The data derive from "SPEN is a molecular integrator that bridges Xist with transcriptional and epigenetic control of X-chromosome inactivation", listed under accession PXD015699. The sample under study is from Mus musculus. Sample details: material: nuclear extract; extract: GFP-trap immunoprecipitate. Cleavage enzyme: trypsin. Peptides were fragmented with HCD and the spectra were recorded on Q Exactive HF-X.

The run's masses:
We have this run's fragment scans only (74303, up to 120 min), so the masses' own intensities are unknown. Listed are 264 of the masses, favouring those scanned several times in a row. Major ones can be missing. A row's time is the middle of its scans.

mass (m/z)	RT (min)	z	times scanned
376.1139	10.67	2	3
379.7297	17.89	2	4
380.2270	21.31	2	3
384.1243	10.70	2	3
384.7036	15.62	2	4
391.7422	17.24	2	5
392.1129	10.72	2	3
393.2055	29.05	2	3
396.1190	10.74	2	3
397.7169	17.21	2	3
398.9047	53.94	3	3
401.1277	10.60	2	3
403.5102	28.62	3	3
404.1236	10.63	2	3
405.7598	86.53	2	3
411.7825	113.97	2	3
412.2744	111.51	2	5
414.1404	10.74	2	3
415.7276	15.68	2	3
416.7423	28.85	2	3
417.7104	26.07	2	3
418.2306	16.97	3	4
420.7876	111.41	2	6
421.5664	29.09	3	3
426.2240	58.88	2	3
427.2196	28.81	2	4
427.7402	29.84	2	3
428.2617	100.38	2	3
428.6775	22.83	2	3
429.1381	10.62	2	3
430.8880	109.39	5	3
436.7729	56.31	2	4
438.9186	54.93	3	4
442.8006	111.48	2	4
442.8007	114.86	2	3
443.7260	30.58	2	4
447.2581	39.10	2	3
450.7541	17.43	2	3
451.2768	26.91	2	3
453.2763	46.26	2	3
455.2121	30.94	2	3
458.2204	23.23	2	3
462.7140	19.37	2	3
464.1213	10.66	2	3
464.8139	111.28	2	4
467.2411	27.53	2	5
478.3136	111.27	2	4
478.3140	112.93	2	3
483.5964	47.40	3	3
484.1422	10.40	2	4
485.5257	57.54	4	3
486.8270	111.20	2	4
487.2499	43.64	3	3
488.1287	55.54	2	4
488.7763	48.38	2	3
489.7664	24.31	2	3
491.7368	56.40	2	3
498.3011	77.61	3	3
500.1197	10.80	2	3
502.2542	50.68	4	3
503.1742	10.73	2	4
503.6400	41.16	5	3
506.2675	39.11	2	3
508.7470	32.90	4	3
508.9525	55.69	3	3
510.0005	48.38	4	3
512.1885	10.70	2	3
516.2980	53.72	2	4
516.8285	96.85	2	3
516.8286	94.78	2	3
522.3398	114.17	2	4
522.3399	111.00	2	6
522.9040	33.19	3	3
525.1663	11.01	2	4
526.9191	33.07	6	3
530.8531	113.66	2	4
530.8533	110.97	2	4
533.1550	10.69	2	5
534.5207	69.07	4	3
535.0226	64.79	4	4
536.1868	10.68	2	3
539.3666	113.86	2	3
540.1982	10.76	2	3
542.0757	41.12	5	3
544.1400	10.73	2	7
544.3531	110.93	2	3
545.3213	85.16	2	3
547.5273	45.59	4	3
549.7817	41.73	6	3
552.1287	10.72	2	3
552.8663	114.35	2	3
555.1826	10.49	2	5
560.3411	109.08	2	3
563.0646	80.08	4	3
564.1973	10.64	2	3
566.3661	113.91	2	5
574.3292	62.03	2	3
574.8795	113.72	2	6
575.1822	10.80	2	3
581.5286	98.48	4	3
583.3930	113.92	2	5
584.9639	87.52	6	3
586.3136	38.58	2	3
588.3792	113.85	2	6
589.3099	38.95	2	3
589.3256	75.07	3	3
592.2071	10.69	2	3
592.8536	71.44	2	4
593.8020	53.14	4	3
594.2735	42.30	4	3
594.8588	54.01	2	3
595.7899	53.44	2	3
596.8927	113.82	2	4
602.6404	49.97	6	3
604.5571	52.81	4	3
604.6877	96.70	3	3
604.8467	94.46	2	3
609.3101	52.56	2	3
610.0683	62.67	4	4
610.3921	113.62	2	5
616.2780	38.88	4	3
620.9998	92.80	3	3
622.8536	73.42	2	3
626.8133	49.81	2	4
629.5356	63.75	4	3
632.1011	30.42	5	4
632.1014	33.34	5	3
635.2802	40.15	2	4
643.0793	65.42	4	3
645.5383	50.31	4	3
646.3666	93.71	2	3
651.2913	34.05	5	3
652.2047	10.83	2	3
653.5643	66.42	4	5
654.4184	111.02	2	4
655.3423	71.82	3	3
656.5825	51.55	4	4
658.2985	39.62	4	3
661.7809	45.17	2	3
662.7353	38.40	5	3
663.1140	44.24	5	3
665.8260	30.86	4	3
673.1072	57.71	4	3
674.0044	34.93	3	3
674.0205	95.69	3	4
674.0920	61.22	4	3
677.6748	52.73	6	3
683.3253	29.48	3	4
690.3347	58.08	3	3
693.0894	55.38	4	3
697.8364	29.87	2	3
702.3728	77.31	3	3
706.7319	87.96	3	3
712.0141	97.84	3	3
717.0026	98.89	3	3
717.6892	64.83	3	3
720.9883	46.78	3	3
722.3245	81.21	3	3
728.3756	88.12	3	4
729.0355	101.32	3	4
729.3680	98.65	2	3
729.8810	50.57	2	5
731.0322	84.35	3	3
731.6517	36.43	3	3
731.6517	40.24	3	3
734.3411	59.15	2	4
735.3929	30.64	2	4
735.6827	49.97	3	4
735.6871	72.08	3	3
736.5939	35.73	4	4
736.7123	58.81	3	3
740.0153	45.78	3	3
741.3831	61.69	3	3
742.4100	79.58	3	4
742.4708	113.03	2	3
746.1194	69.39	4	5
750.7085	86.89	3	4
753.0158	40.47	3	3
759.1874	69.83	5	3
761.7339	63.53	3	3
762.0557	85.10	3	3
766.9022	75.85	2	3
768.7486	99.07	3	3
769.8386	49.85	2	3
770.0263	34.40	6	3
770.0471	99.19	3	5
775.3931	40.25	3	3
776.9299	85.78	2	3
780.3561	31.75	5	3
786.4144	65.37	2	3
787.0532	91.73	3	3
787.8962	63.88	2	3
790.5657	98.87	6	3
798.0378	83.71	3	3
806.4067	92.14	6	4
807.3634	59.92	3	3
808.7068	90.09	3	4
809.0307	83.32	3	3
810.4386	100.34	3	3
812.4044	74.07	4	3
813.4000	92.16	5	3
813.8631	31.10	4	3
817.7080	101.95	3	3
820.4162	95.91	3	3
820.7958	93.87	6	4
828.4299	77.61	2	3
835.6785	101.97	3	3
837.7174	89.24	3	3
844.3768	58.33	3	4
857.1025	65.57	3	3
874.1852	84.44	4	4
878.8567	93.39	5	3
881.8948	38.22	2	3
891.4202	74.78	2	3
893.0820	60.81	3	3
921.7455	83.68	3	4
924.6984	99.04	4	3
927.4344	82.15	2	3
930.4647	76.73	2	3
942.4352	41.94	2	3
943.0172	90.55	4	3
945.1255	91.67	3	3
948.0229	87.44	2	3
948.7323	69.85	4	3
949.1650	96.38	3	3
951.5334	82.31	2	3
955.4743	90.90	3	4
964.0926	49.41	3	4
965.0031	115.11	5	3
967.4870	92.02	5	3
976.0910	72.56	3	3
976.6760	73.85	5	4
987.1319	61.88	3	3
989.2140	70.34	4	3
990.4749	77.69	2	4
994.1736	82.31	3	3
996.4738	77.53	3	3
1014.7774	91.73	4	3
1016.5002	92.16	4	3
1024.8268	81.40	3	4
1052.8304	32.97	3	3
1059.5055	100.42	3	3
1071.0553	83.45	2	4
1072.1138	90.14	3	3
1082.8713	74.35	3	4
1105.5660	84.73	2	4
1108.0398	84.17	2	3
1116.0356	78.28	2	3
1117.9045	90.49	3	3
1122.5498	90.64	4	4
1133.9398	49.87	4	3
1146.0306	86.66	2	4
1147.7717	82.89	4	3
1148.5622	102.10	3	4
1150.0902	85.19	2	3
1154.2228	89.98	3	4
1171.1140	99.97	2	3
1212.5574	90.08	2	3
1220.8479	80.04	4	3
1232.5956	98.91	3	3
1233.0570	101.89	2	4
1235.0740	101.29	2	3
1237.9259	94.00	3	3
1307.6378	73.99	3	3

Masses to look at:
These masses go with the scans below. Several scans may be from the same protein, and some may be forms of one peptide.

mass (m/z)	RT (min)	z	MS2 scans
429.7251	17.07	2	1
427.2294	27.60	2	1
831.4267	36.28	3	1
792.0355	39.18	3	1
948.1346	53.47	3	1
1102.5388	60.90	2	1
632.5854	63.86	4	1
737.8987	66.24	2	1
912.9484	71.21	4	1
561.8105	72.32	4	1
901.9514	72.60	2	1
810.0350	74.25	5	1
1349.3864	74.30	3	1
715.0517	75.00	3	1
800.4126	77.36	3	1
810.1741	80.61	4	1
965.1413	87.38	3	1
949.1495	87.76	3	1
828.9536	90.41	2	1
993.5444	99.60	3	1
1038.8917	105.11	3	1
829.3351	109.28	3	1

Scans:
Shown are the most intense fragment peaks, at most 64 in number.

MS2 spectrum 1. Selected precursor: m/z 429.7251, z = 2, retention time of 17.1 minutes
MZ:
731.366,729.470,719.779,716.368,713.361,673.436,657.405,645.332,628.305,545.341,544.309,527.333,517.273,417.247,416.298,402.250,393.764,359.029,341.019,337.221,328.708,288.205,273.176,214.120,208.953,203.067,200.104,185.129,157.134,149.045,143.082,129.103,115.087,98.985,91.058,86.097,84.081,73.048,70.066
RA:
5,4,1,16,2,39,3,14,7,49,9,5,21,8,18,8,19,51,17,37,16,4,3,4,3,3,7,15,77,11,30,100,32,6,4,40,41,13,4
Annotation:
402.250  y3+ +QVR
517.273  y4+ +D
645.332  y5+ +Q
716.368  y6+ +A
143.082  b2+ +AA
214.120  b3+ +A
628.305  y5-NH3+
115.087  a2+
Candidate sequences:
#1 AAAQDQVR | 0.99

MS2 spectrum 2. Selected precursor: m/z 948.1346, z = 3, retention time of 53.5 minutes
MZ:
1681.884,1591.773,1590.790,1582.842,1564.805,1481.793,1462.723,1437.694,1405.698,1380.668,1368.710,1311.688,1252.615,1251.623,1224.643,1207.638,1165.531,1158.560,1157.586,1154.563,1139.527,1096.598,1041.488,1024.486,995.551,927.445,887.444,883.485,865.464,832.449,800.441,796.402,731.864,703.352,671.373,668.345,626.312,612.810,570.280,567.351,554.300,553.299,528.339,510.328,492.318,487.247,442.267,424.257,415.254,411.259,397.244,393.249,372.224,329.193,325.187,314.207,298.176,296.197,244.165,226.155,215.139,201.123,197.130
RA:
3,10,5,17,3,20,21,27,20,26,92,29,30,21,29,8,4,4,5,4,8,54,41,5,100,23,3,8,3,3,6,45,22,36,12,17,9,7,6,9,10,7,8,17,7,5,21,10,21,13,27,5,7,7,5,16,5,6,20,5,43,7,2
Annotation:
329.193  y3+ +GPR
554.300  y5+ +PQ
668.345  y7+ +GG
796.402  y9+ +GA
927.445  y10+ +M
1041.488  y11+ +N
1154.563  y12+ +I
1251.623  y13+ +P
626.312  y13++
1405.698  y15+ +PG
703.352  y15++
1462.723  y16+ +G
731.864  y16++
1590.790  y17+ +Q
1139.527  b13+
1252.615  b14+ +I
1380.668  b15+ +Q
1437.694  b16+ +G
1591.773  b18+ +PG
325.187  internal PIN
Candidate sequences:
#1 GPGPSSRGPMTGGIQGPGPINMGAGGPQGPR | 0.90
Another precursor seems to contribute: TLVTLGSQTPVQTQPTPK [z=2] - b2+ 215.139, y2+ 244.165, b3+ 314.207, b4+ 415.254, y4+ 442.267, b5+ 528.339, y6+ 671.373, y9+ 995.551, y10+ 1096.598, y12+ 1311.688, y13+ 1368.710, y14+ 1481.793, y15+ 1582.842

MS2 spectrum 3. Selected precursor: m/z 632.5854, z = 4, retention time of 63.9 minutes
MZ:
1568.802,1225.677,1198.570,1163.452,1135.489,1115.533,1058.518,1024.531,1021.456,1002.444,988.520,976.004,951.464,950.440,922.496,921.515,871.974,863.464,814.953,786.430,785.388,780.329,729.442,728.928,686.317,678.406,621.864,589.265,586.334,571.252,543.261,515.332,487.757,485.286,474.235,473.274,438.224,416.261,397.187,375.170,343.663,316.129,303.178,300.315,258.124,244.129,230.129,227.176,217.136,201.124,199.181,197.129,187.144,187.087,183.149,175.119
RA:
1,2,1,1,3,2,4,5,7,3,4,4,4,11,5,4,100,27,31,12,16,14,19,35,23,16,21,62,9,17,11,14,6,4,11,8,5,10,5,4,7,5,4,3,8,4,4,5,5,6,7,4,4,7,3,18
Annotation:
175.119  y1+ +R
303.178  y2+ +Q
416.261  y3+ +L
515.332  y4+ +V
621.864  y10++
678.406  y11++ +L
728.928  y12++ +T
814.953  y14++ +GD
871.974  y15++ +N
921.515  y16++ +V
244.129  b2+ +KD
375.170  b3+ +M
474.235  b4+ +V
589.265  b5+ +D
686.317  b6+ +P
343.663  b6++
785.388  b7+ +V
863.464  y15-NH3++
571.252  b5-H2O+
197.129  internal PV
199.181  internal II-CO
227.176  internal II
Candidate sequences:
#1 KDMVDPVNGDTLTERDIIVLQR | 0.99

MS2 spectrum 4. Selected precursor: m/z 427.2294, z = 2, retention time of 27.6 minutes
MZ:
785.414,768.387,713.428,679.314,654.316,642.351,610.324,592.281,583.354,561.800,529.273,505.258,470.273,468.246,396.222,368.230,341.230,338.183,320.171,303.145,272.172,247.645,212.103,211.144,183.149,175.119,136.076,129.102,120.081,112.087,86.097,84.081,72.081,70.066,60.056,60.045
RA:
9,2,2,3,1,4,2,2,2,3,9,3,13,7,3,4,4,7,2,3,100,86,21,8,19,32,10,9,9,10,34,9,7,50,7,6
Annotation:
175.119  y1+ +R
272.172  y2+ +P
529.273  y5+ +AAD
642.351  y6+ +L
212.103  b3+ +GGP
396.222  b5+ +LA
368.230  a5+
183.149  internal PL-CO
211.144  internal PL
468.246  internal PLAAD
70.066  imm(P)
86.097  imm(L/I)
112.087  imm(R-NH3)
Candidate sequences:
#1 GGPLAADPR | 0.95
Another precursor seems to contribute: RLAELSDYRR [z=3] - b3+ 341.230, b4+ 470.273, b5+ 583.354, b7+ 785.414

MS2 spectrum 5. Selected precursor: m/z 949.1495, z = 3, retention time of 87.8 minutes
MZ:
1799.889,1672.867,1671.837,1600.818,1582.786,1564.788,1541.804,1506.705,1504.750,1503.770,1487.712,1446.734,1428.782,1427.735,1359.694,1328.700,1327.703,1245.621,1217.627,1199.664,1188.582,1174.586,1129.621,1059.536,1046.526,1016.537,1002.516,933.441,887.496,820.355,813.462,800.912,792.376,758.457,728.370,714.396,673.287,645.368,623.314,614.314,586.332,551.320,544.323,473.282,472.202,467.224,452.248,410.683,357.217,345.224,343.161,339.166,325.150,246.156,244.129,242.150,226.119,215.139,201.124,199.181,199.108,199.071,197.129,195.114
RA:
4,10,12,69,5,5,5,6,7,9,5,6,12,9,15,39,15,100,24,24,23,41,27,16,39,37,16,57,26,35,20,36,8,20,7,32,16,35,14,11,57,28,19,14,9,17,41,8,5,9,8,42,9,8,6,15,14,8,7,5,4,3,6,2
Annotation:
246.156  y2+ +AR
345.224  y3+ +V
473.282  y4+ +Q
544.323  y5+ +A
645.368  y6+ +T
758.457  y7+ +L
887.496  y8+ +E
1016.537  y9+ +E
1129.621  y10+ +L
1446.734  y13+ +STE
1503.770  y14+ +G
1600.818  y15+ +P
800.912  y15++
1671.837  y16+ +A
673.287  b6+
820.355  b7+ +F
410.683  b7++
933.441  b8+ +L
467.224  b8++
1046.526  b9+ +L
1174.586  b10+ +Q
1245.621  b11+ +A
623.314  b11++
614.314  b11-H2O++
1217.627  a11+
197.129  internal LT-H2O
215.139  internal LT
226.119  internal APG
242.150  internal LQ
343.161  internal PGST
472.202  internal PGSTE
Candidate sequences:
#1 RGDESQFLLQAPGSTELEELTAQVAR | 0.99

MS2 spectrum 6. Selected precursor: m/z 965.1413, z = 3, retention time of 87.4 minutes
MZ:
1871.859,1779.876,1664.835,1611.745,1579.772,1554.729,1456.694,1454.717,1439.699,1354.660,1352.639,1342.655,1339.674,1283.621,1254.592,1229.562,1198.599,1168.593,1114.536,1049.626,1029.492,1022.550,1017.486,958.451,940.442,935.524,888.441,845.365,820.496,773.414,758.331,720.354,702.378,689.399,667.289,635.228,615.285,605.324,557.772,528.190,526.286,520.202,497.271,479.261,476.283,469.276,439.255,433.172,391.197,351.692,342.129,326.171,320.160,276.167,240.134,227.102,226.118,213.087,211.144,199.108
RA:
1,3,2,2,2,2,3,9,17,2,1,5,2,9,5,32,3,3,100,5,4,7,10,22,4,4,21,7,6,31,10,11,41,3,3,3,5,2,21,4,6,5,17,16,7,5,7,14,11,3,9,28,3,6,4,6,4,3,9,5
Annotation:
276.167  y2+ +TR
476.283  y4+ +SI
605.324  y5+ +E
702.378  y6+ +P
351.692  y6++
773.414  y7+ +A
888.441  y8+ +D
1017.486  y9+ +E
1114.536  y10+ +P
557.772  y10++
1229.562  y11+ +D
615.285  y11++
1342.655  y12+ +I
1439.699  y13+ +P
720.354  y13++
1554.729  y14+ +D
1611.745  y15+ +G
1871.859  y17+ +PY
497.271  b6+
820.496  b9+ +PII
935.524  b10+ +D
1022.550  b11+ +S
1454.717  b15+
1779.876  b18+ +PID
240.134  b3-H2O+
479.261  b6-H2O+
689.399  b8-H2O+
469.276  a6+
199.108  internal PE-CO
211.144  internal PI
213.087  internal DP
226.118  internal GPA
227.102  internal PE
326.171  internal DPI
342.129  internal DPE
433.172  internal PYGD
439.255  internal PIID
526.286  internal PIIDS
667.289  internal PIDPED
Candidate sequences:
#1 SLGPAAPIIDSPYGDPIDPEDAPESITR | 0.99

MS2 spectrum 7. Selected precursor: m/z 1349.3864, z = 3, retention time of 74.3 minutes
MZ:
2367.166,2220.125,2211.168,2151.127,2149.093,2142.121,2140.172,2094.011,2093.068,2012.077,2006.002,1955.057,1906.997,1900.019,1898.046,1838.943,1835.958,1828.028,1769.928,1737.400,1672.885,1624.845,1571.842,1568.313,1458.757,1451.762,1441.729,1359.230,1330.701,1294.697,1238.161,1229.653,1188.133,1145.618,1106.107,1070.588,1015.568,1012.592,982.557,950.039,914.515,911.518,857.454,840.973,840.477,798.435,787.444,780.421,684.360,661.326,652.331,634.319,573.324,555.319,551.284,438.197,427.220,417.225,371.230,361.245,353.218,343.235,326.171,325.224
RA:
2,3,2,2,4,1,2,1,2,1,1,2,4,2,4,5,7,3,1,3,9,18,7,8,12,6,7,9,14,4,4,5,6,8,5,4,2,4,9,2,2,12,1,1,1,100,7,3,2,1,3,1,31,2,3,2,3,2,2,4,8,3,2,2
Annotation:
361.245  y3+ +LTK
573.324  y5+ +PD
798.435  y7+ +PQ
911.518  y8+ +I
982.557  y9+ +A
1145.618  y10+ +Y
1330.701  y12+ +GQ
1458.757  y13+ +Q
1571.842  y14+ +I
1672.885  y15+ +T
1835.958  y16+ +Y
1906.997  y17+ +A
2149.093  y20+ +GGQ
2220.125  y21+ +A
2367.166  y22+ +F
371.230  b4+
787.444  b7+ +PYR
1012.592  b9+ +PK
555.319  b10++ +P
840.477  b16++
1898.046  b18+ +FA
1955.057  b19+ +G
2012.077  b20+ +G
2140.172  b21+ +Q
1070.588  b21++
2211.168  b22+ +A
1106.107  b22++
1238.161  b24++ +YT
1294.697  b25++ +I
1568.313  b30++
1624.845  b31++ +I
1737.400  b33++ +PQ
1900.019  b36++ +PDL
343.235  y3-H2O+
684.360  y6-NH3+
780.421  y7-H2O+
1441.729  y13-NH3+
353.218  b4-H2O+
1229.653  b24-NH3++
326.171  internal PDL
417.225  internal PYR
427.220  internal PDLT
438.197  internal PQPD
551.284  internal PQPDL
652.331  internal PQPDLT
840.973  b16++ isotope
Candidate sequences:
#1 GVTIPYRPKPSSSPVIFAGGQAYTIQGQYAIPQPDLTK | 0.99

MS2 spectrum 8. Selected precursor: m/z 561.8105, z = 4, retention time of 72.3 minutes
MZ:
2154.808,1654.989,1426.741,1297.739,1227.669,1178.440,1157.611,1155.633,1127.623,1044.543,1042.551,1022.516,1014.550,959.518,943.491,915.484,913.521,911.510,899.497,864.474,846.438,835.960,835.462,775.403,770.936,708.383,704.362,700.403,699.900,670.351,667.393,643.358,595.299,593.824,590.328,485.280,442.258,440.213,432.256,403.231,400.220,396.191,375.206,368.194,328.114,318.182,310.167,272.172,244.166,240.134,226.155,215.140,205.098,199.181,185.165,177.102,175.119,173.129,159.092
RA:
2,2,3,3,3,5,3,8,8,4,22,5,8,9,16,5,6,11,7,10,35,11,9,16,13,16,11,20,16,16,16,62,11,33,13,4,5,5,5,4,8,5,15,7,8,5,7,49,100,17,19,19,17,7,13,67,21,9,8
Annotation:
244.166  y2+ +PK
375.206  y3+ +M
310.167  y5++ +PF
593.824  y10++
643.358  y11++ +V
770.936  y14++ +AAI
835.462  y15++ +E
899.497  y16++ +K
205.098  b2+ +GF
318.182  b3+ +L
704.362  b6+ +EKE
775.403  b7+ +A
846.438  b8+ +A
959.518  b9+ +I
699.900  b13++
226.155  y2-H2O+
1127.623  b11-H2O+
177.102  a2+
400.220  internal KEAA
700.403  b13++ isotope
835.960  y15++ isotope
Candidate sequences:
#1 GFLEKEAAIVSRPLNPFMPK | 0.99

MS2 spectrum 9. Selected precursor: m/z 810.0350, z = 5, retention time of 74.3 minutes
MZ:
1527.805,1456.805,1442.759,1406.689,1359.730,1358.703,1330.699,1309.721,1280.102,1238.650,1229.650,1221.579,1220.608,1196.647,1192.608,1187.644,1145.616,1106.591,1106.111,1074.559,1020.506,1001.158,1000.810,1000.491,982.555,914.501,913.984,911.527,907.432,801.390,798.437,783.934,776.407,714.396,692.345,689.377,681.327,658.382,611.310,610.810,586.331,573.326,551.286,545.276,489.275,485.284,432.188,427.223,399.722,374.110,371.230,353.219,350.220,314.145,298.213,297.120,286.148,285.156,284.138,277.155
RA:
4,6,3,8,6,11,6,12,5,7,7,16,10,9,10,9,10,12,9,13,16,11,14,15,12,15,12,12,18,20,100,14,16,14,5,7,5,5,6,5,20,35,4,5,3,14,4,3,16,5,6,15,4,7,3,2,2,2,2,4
Same neutral mass as scan 7, at another charge and at about the same time. Recurring here: that scan's b4+, b22++, y5+, y7+, y8+, y9+, y10+ and y12+.
Annotation:
573.326  y5+
798.437  y7+ +PQ
399.722  y7++
911.527  y8+ +I
982.555  y9+ +A
1145.616  y10+ +Y
1330.699  y12+ +GQ
371.230  b4+
783.934  b15++
1106.111  b22++
1187.644  b23++ +Y
1358.703  b26++ +TIQ
353.219  b4-H2O+
1229.650  b24-NH3++
1442.759  b28-NH3++
314.145  internal QGQ
551.286  internal PQPDL
Candidate sequences:
#1 GVTIPYRPKPSSSPVIFAGGQAYTIQGQYAIPQPDLTK | 0.90

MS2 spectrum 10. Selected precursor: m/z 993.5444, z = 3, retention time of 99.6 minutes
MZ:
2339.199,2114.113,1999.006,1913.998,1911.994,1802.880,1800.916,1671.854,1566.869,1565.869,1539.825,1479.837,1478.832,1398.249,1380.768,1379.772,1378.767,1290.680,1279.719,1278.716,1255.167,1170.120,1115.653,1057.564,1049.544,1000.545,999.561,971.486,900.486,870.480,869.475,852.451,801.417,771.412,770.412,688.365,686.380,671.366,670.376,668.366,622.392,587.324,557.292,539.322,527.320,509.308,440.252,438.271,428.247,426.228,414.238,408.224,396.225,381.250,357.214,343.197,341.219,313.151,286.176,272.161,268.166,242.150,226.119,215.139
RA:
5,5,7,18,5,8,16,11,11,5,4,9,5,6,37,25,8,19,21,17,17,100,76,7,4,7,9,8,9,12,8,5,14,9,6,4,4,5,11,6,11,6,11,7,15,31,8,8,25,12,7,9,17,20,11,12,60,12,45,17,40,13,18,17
Annotation:
341.219  y3+ +PPK
428.247  y4+ +S
557.292  y5+ +E
670.376  y6+ +L
1800.916  y16+
1913.998  y17+ +I
2114.113  y19+ +SI
1057.564  y19++
2339.199  y21+ +PQ
1170.120  y21++
1255.167  y23++ +GI
1290.680  y24++ +A
286.176  b3+ +AIT
527.320  b6+ +IAG
1671.854  y15-H2O+
268.166  b3-H2O+
381.250  b4-H2O+
509.308  b6-H2O+
622.392  b7-H2O+
215.139  internal IT
226.119  internal PQ
242.150  internal QI
313.151  internal PQS
343.197  internal TIAG
396.225  internal GIPQ
539.322  internal PQSII
Candidate sequences:
#1 AITIAGIPQSIIE(-18.01)CVKQICVVM(+15.99)LESPPK | 0.20
#2 AITIAGIP(+15.99)QSIIE(-18.01)CVKQICVVMLESPPK | 0.05

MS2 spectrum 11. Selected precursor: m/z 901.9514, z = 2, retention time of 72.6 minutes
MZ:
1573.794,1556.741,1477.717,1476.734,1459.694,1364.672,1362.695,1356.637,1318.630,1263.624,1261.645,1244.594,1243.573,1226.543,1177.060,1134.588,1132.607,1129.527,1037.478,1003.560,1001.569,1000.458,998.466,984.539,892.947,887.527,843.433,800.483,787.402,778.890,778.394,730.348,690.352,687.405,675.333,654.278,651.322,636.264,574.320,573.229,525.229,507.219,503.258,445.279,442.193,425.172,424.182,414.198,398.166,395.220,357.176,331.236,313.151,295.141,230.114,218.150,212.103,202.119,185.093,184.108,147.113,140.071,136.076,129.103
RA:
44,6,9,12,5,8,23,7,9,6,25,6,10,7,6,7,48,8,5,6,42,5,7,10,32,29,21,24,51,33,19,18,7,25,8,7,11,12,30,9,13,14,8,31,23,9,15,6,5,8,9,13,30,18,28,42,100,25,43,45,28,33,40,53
Annotation:
147.113  y1+ +K
218.150  y2+ +A
331.236  y3+ +I
445.279  y4+ +N
574.320  y5+ +E
687.405  y6+ +L
800.483  y7+ +L
887.527  y8+ +S
1001.569  y9+ +N
1132.607  y10+ +M
1261.645  y11+ +E
1362.695  y12+ +T
1476.734  y13+ +N
1573.794  y14+ +P
787.402  y14++
230.114  b2+ +QT
129.103  y1-H2O+
984.539  y9-NH3+
778.394  y14-H2O++
778.890  y14-NH3++
212.103  b2-H2O+
424.182  b4-NH3+
525.229  b5-NH3+
654.278  b6-NH3+
202.119  a2+
892.947  p-H2O++
295.141  internal TPN-H2O
313.151  internal TPN
357.176  internal LEN
414.198  internal TPNT
442.193  internal PNTE
Candidate sequences:
#1 QTPNTEMNSLLENIAK | 0.99

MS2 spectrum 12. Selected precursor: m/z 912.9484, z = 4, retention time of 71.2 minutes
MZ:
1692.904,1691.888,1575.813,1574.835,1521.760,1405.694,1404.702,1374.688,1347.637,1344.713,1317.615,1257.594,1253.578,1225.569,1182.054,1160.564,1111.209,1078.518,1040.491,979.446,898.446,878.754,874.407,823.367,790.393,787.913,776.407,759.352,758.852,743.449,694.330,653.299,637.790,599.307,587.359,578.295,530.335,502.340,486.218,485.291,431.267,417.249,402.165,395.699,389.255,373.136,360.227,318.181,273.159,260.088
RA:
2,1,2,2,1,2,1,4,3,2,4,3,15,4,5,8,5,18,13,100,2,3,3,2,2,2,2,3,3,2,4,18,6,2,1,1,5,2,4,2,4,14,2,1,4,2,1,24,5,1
Annotation:
790.393  y9+
395.699  y9++
637.790  y13++
694.330  y14++ +L
758.852  y15++ +E
823.367  y16++ +E
979.446  y20++
653.299  y20+++
1253.578  y26++
1317.615  y27++ +K
878.754  y27+++
1040.491  y32+++
1111.209  y34+++ +VL
318.181  b3+ +AVF
417.249  b4+ +V
530.335  b5+ +L
587.359  b6+ +G
1344.713  b14+
1691.888  b17+ +FTV
1574.835  b16-H2O+
1575.813  b16-NH3+
787.913  b16-H2O++
389.255  a4+
502.340  a5+
360.227  internal FVL
373.136  internal GDAE
759.352  y15++ isotope
1692.904  b17+ isotope
Candidate sequences:
#1 AVFVLGDAELKGSGFTVPGGTEELPEEEGGGGSSGRR | 0.90

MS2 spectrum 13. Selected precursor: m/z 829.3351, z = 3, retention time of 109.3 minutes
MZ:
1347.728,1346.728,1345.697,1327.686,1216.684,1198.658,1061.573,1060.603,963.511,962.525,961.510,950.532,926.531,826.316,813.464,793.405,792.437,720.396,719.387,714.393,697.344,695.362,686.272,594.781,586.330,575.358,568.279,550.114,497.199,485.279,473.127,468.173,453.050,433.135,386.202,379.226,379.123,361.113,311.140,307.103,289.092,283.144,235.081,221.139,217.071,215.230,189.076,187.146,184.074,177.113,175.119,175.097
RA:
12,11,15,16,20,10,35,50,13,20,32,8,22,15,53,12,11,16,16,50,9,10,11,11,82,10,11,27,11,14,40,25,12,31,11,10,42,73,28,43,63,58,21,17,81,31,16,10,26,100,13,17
Annotation: none
Candidate sequences: unidentified

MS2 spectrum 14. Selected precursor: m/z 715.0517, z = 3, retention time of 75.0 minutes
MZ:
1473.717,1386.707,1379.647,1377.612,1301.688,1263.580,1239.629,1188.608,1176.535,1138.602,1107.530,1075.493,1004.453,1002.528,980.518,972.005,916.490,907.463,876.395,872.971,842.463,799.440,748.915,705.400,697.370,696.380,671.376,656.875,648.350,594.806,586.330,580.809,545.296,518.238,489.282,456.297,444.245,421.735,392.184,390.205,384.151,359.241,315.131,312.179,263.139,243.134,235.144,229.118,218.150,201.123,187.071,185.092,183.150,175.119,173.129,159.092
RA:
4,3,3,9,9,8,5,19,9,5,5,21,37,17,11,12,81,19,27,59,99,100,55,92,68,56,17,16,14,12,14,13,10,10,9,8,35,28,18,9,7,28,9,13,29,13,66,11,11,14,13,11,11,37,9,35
Annotation:
218.150  y2+ +AK
444.245  y4+ +PE
545.296  y5+ +T
842.463  y8+ +PSL
421.735  y8++
671.376  b6+
1002.528  b9+ +PSF
1188.608  b10+ +W
594.806  b10++
1301.688  b11+ +I
201.123  y2-NH3+
518.238  internal PSFW
159.092  imm(W)
Candidate sequences:
#1 DKDKALPSFWIPSLTPEAK | 0.90
Another precursor seems to contribute: YVELFLNSTAGASGGAYEHR [z=3] - y1+ 175.119, b2+ 263.139, y2+ 312.179, b3+ 392.184, y8+ 876.395, y10+ 1004.453, y11+ 1075.493, y12+ 1176.535, y13+ 1263.580, y14+ 1377.612

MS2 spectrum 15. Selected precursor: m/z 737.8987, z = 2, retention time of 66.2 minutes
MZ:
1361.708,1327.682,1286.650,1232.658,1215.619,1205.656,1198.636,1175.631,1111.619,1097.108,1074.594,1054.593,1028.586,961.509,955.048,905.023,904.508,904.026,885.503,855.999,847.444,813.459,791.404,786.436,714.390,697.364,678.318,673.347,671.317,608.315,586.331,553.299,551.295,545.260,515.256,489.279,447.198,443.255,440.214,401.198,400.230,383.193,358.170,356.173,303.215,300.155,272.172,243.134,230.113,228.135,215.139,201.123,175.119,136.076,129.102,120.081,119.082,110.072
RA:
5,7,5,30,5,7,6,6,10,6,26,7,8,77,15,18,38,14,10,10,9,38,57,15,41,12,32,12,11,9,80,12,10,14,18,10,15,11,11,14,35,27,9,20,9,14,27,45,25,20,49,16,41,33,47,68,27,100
Annotation:
175.119  y1+ +R
272.172  y2+ +P
400.230  y3+ +Q
515.256  y4+ +D
678.318  y5+ +Y
791.404  y6+ +L
961.509  y8+ +GI
1074.594  y9+ +L
1175.631  y10+ +T
1232.658  y11+ +G
1361.708  y12+ +E
243.134  b2+ +IE
300.155  b3+ +G
401.198  b4+ +T
383.193  b4-H2O+
553.299  b6-H2O+
215.139  a2+
136.076  imm(Y)
Candidate sequences:
#1 IEGTLGILYDQPR | 0.99

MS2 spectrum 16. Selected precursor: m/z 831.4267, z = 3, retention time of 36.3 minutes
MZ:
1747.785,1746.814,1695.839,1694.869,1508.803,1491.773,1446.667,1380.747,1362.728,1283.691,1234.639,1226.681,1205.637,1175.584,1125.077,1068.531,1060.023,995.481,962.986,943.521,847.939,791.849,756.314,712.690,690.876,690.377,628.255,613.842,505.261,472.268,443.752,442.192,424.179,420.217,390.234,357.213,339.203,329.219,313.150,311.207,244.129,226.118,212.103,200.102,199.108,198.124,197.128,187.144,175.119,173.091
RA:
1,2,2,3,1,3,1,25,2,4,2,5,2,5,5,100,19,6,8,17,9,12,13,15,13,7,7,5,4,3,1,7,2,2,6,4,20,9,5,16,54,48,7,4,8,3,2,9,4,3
Annotation:
390.234  y3+ +KDK
505.261  y4+ +D
690.377  y6+ +GK
443.752  y8++ +PV
943.521  y9+ +G
472.268  y9++
1226.681  y12+ +PSV
613.842  y12++
1283.691  y13+ +G
1380.747  y14+ +P
690.876  y14++
1508.803  y15+ +Q
1694.869  y17+ +GE
847.939  y17++
962.986  y19++ +TE
1068.531  y21++ +PN
1125.077  y22++ +L
244.129  b3+ +AAT
357.213  b4+ +L
1362.728  y14-H2O+
1491.773  y15-NH3+
1060.023  y21-NH3++
226.118  b3-H2O+
339.203  b4-H2O+
329.219  a4+
173.091  internal AT
197.128  internal PV
212.103  internal PN
313.150  internal PNT
442.192  internal PNTE
628.255  internal PNTEGE
Candidate sequences:
#1 AATLPNTEGEQPGPSVGPVGKDKDK | 0.99

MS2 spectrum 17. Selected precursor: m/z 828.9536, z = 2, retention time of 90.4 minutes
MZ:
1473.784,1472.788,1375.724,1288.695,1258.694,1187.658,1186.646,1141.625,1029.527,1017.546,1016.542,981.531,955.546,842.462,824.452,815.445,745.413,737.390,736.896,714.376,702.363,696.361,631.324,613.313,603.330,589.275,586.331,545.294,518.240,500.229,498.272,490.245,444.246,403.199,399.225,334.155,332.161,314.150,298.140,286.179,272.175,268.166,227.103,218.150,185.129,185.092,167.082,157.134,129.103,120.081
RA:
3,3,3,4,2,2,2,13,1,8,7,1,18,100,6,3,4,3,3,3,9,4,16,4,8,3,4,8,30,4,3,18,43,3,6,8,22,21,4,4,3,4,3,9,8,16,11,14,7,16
Relative to scan 14, this peptide measures about 486.24 Da lighter. The peaks in common include that scan's y2+, y4+, y5+ and y8+. Shifted by that mass: that scan's b6+ to 185.129 (b2+ here), b10+ to 702.363 (b6+ here), b11+ to 815.445 (b7+ here).
Annotation:
218.150  y2+ +AK
444.246  y4+ +PE
545.294  y5+ +T
745.413  y7+ +SL
842.462  y8+ +P
955.546  y9+ +I
1141.625  y10+ +W
1288.695  y11+ +F
1375.724  y12+ +S
1472.788  y13+ +P
736.896  y13++
185.129  b2+ +AL
702.363  b6+
815.445  b7+ +I
129.103  y1-H2O+
824.452  y8-H2O+
498.272  b5-H2O+
157.134  a2+
167.082  internal PS-H2O
185.092  internal PS
227.103  internal PE
298.140  internal PEA
314.150  internal PSF-H2O
332.161  internal PSF
334.155  internal FW
399.225  internal PSLT
518.240  internal PSFW
631.324  internal PSFWI
120.081  imm(F)
1473.784  y13+ isotope
Candidate sequences:
#1 ALPSFWIPSLTPEAK | 0.99

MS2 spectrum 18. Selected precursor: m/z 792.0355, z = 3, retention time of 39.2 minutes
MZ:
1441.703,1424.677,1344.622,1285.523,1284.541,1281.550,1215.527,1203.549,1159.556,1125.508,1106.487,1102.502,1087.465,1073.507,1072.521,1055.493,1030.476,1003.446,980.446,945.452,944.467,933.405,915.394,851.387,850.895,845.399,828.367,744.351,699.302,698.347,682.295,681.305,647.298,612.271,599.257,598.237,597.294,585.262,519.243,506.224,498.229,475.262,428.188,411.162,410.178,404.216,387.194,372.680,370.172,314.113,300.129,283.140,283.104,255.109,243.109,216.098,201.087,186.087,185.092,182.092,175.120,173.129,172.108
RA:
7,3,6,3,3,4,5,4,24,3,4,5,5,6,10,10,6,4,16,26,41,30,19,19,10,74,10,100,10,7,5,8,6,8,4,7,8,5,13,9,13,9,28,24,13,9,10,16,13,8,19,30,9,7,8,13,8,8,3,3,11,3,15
Annotation:
404.216  y3+ +QEK
519.243  y4+ +D
647.298  y5+ +Q
744.351  y6+ +P
372.680  y6++
845.399  y7+ +T
944.467  y8+ +V
1072.521  y9+ +Q
1159.556  y10+ +S
1344.622  y12+ +GQ
1441.703  y13+ +P
186.087  b2+ +QG
243.109  b3+ +G
300.129  b4+ +G
428.188  b5+ +Q
612.271  b7+ +PS
699.302  b8+ +S
933.405  b10+ +FS
1087.465  b12+ +PG
1215.527  b13+ +Q
1055.493  y9-NH3+
1424.677  y13-NH3+
283.104  b4-NH3+
410.178  b5-H2O+
411.162  b5-NH3+
828.367  b9-H2O+
915.394  b10-H2O+
1284.541  b14-H2O+
185.092  internal PS
216.098  internal QS
283.140  internal GQP
370.172  internal GQPS
498.229  internal PGQSQ
506.224  internal PSSFS
597.294  internal PGQSQV
Candidate sequences:
#1 QGGGQPSSFSPGQSQVTPQDQEK | 0.99

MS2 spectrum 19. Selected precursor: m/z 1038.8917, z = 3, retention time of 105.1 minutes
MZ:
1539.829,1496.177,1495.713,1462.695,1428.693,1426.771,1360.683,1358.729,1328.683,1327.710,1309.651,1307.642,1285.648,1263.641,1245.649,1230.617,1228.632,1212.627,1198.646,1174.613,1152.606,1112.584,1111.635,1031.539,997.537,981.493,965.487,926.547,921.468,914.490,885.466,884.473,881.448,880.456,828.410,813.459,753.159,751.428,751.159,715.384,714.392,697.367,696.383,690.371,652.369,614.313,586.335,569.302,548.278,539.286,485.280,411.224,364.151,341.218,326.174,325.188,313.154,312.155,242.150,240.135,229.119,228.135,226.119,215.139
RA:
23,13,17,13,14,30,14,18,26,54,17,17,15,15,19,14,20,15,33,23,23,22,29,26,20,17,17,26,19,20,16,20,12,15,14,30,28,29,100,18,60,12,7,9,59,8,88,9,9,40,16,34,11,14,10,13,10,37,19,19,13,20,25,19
Annotation: none
Candidate sequences: not identified

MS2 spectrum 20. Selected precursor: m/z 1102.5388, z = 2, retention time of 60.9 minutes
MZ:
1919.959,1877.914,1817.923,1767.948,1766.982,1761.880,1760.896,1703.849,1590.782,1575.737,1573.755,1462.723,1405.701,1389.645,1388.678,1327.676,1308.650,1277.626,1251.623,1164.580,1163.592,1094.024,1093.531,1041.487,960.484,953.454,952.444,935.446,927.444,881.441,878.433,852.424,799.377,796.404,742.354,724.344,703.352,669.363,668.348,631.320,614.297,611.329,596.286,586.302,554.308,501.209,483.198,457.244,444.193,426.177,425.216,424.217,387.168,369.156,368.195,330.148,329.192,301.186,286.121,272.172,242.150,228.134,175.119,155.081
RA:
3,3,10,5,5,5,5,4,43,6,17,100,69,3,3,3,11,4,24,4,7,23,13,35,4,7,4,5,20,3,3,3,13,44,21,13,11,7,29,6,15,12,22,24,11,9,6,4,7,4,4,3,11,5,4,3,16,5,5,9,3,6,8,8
Relative to scan 2, this peptide measures about 638.32 Da lighter. Shared peaks include that scan's y9+, y10+, y11+, y13+, y15+, y15++, y16+ and y17+. Shifted by that mass: that scan's b13+ to 501.209 (b6+ here), b14+ to 614.297 (b7+ here), b15+ to 742.354 (b8+ here), b16+ to 799.377 (b9+ here), b18+ to 953.454 (b11+ here).
Annotation:
175.119  y1+ +R
272.172  y2+ +P
329.192  y3+ +G
457.244  y4+ +Q
554.308  y5+ +P
611.329  y6+ +G
668.348  y7+ +G
796.404  y9+ +GA
927.444  y10+ +M
1041.487  y11+ +N
1251.623  y13+ +PI
1308.650  y14+ +G
1405.701  y15+ +P
703.352  y15++
1462.723  y16+ +G
1590.782  y17+ +Q
1703.849  y18+ +I
852.424  y18++
1760.896  y19+ +G
1817.923  y20+ +G
155.081  b2+ +GP
286.121  b3+ +M
387.168  b4+ +T
444.193  b5+ +G
501.209  b6+ +G
614.297  b7+ +I
742.354  b8+ +Q
799.377  b9+ +G
953.454  b11+ +PG
1163.592  b13+ +PI
1277.626  b14+ +N
1388.678  y15-NH3+
1573.755  y17-NH3+
369.156  b4-H2O+
426.177  b5-H2O+
483.198  b6-H2O+
596.286  b7-H2O+
724.344  b8-H2O+
878.433  b10-H2O+
935.446  b11-H2O+
1575.737  b18-H2O+
586.302  a7+
1093.531  p-H2O++
1094.024  p-NH3++
228.134  internal IN
242.150  internal IQ
330.148  internal PMT
Candidate sequences:
#1 GPMTGGIQGPGPINMGAGGPQGPR | 0.99

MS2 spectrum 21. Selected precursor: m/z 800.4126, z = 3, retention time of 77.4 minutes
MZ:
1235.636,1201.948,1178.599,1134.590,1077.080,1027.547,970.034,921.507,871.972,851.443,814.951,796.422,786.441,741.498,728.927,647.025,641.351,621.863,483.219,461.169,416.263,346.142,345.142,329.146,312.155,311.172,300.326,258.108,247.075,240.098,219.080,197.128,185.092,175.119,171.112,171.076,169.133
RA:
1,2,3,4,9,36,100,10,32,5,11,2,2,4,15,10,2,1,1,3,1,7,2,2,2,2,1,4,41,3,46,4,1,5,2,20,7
Relative to scan 3, this peptide measures about 128.10 Da lighter. The peaks in common include scan 3's y1+, y3+, y10++, y12++, y14++, y15++ and y16++. Shifted by that mass: that scan's b3+ to 247.075 (b2+ here), b4+ to 346.142 (b3+ here), b5+ to 461.169 (b4+ here).
Annotation:
175.119  y1+ +R
416.263  y3+ +LQ
741.498  y6+ +IIV
621.863  y10++
728.927  y12++ +TL
786.441  y13++ +D
814.951  y14++ +G
871.972  y15++ +N
921.507  y16++ +V
970.034  y17++ +P
1027.547  y18++ +D
1077.080  y19++ +V
247.075  b2+ +DM
346.142  b3+ +V
461.169  b4+ +D
219.080  a2+
169.133  internal PV-CO
197.128  internal PV
311.172  internal PVN
312.155  internal VDP
483.219  internal PVNGD
Candidate sequences:
#1 DMVDPVNGDTLTERDIIVLQR | 0.99

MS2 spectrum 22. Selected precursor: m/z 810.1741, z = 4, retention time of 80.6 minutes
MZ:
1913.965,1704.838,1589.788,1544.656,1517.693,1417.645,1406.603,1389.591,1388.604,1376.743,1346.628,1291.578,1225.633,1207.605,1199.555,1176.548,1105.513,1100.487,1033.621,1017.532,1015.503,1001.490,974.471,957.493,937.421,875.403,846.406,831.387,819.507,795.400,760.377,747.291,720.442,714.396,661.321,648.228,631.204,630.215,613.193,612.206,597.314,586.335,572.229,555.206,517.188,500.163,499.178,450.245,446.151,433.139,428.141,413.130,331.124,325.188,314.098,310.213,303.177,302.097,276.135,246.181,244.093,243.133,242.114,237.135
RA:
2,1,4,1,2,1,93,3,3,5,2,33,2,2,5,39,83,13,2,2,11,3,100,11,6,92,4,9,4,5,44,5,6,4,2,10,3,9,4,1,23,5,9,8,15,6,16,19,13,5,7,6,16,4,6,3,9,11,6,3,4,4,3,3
Annotation:
846.406  y8+
1207.605  y11+ +TFL
1589.788  y15+
795.400  y15++
1913.965  y18+ +PLN
957.493  y18++
831.387  b8+
1015.503  b10+ +LA
1225.633  b12+ +PI
Candidate sequences:
#1 KGTAETDQLAPIVPLNPGDLTFLGGEDGQKR | 0.60

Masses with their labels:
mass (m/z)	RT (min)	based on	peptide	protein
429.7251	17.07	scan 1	AAAQDQVR	Nosip
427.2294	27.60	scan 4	GGPLAADPR	Cstf2t
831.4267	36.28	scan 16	AATLPNTEGEQPGPSVGPVGKDKDK	Nosip
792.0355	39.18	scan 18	QGGGQPSSFSPGQSQVTPQDQEK	Cstf2t
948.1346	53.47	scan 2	GPGPSSRGPMTGGIQGPGPINMGAGGPQGPR	Cstf2t
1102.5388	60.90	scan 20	GPMTGGIQGPGPINMGAGGPQGPR	Cstf2t
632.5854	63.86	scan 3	KDMVDPVNGDTLTERDIIVLQR	Nosip
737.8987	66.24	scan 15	IEGTLGILYDQPR	Med12
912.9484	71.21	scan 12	AVFVLGDAELKGSGFTVPGGTEELPEEEGGGGSSGRR	Med12
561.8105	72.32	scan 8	GFLEKEAAIVSRPLNPFMPK	Nosip
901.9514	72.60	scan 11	QTPNTEMNSLLENIAK	Med12
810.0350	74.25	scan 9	GVTIPYRPKPSSSPVIFAGGQAYTIQGQYAIPQPDLTK	a variant or close relative of Pcbp2
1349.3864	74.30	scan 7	GVTIPYRPKPSSSPVIFAGGQAYTIQGQYAIPQPDLTK	a variant or close relative of Pcbp2
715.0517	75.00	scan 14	DKDKALPSFWIPSLTPEAK	Nosip
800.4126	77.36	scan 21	DMVDPVNGDTLTERDIIVLQR	Nosip
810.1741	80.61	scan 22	KGTAETDQLAPIVPLNPGDLTFLGGEDGQKR (uncertain)	Med12, if the peptide is right
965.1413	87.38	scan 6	SLGPAAPIIDSPYGDPIDPEDAPESITR	Cstf2t
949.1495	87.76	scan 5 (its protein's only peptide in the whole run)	RGDESQFLLQAPGSTELEELTAQVAR	Cfap298 (rests on one peptide)
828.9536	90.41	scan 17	ALPSFWIPSLTPEAK	Nosip
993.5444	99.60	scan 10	AITIAGIPQSIIE(-18.01)CVKQICVVM(+15.99)LESPPK (only a guess)	Pcbp2, if the peptide is right
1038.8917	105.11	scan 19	no label	-
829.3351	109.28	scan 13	no label	-

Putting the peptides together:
- Scans 1, 3, 8, 14, 16, 17 and 21: 7 peptides of Nitric oxide synthase-interacting protein (Nosip, Q9D6T0). These scans cover residues 105-172 and 257-278 of its 301 residues.
- Scans 2, 4, 6, 18 and 20: 5 peptides of Cleavage stimulation factor subunit 2 tau variant (Cstf2t, Q8C7E9). These scans cover residues 103-130, 391-399, 466-496 and 570-592 of its 632 residues.
- Scans 11, 12 and 15: 3 peptides of Mediator of RNA polymerase II transcription subunit 12 (Med12, A2AGH6). These scans cover residues 719-731, 1227-1263 and 1370-1385 of its 2190 residues. Scan 22 may belong here too.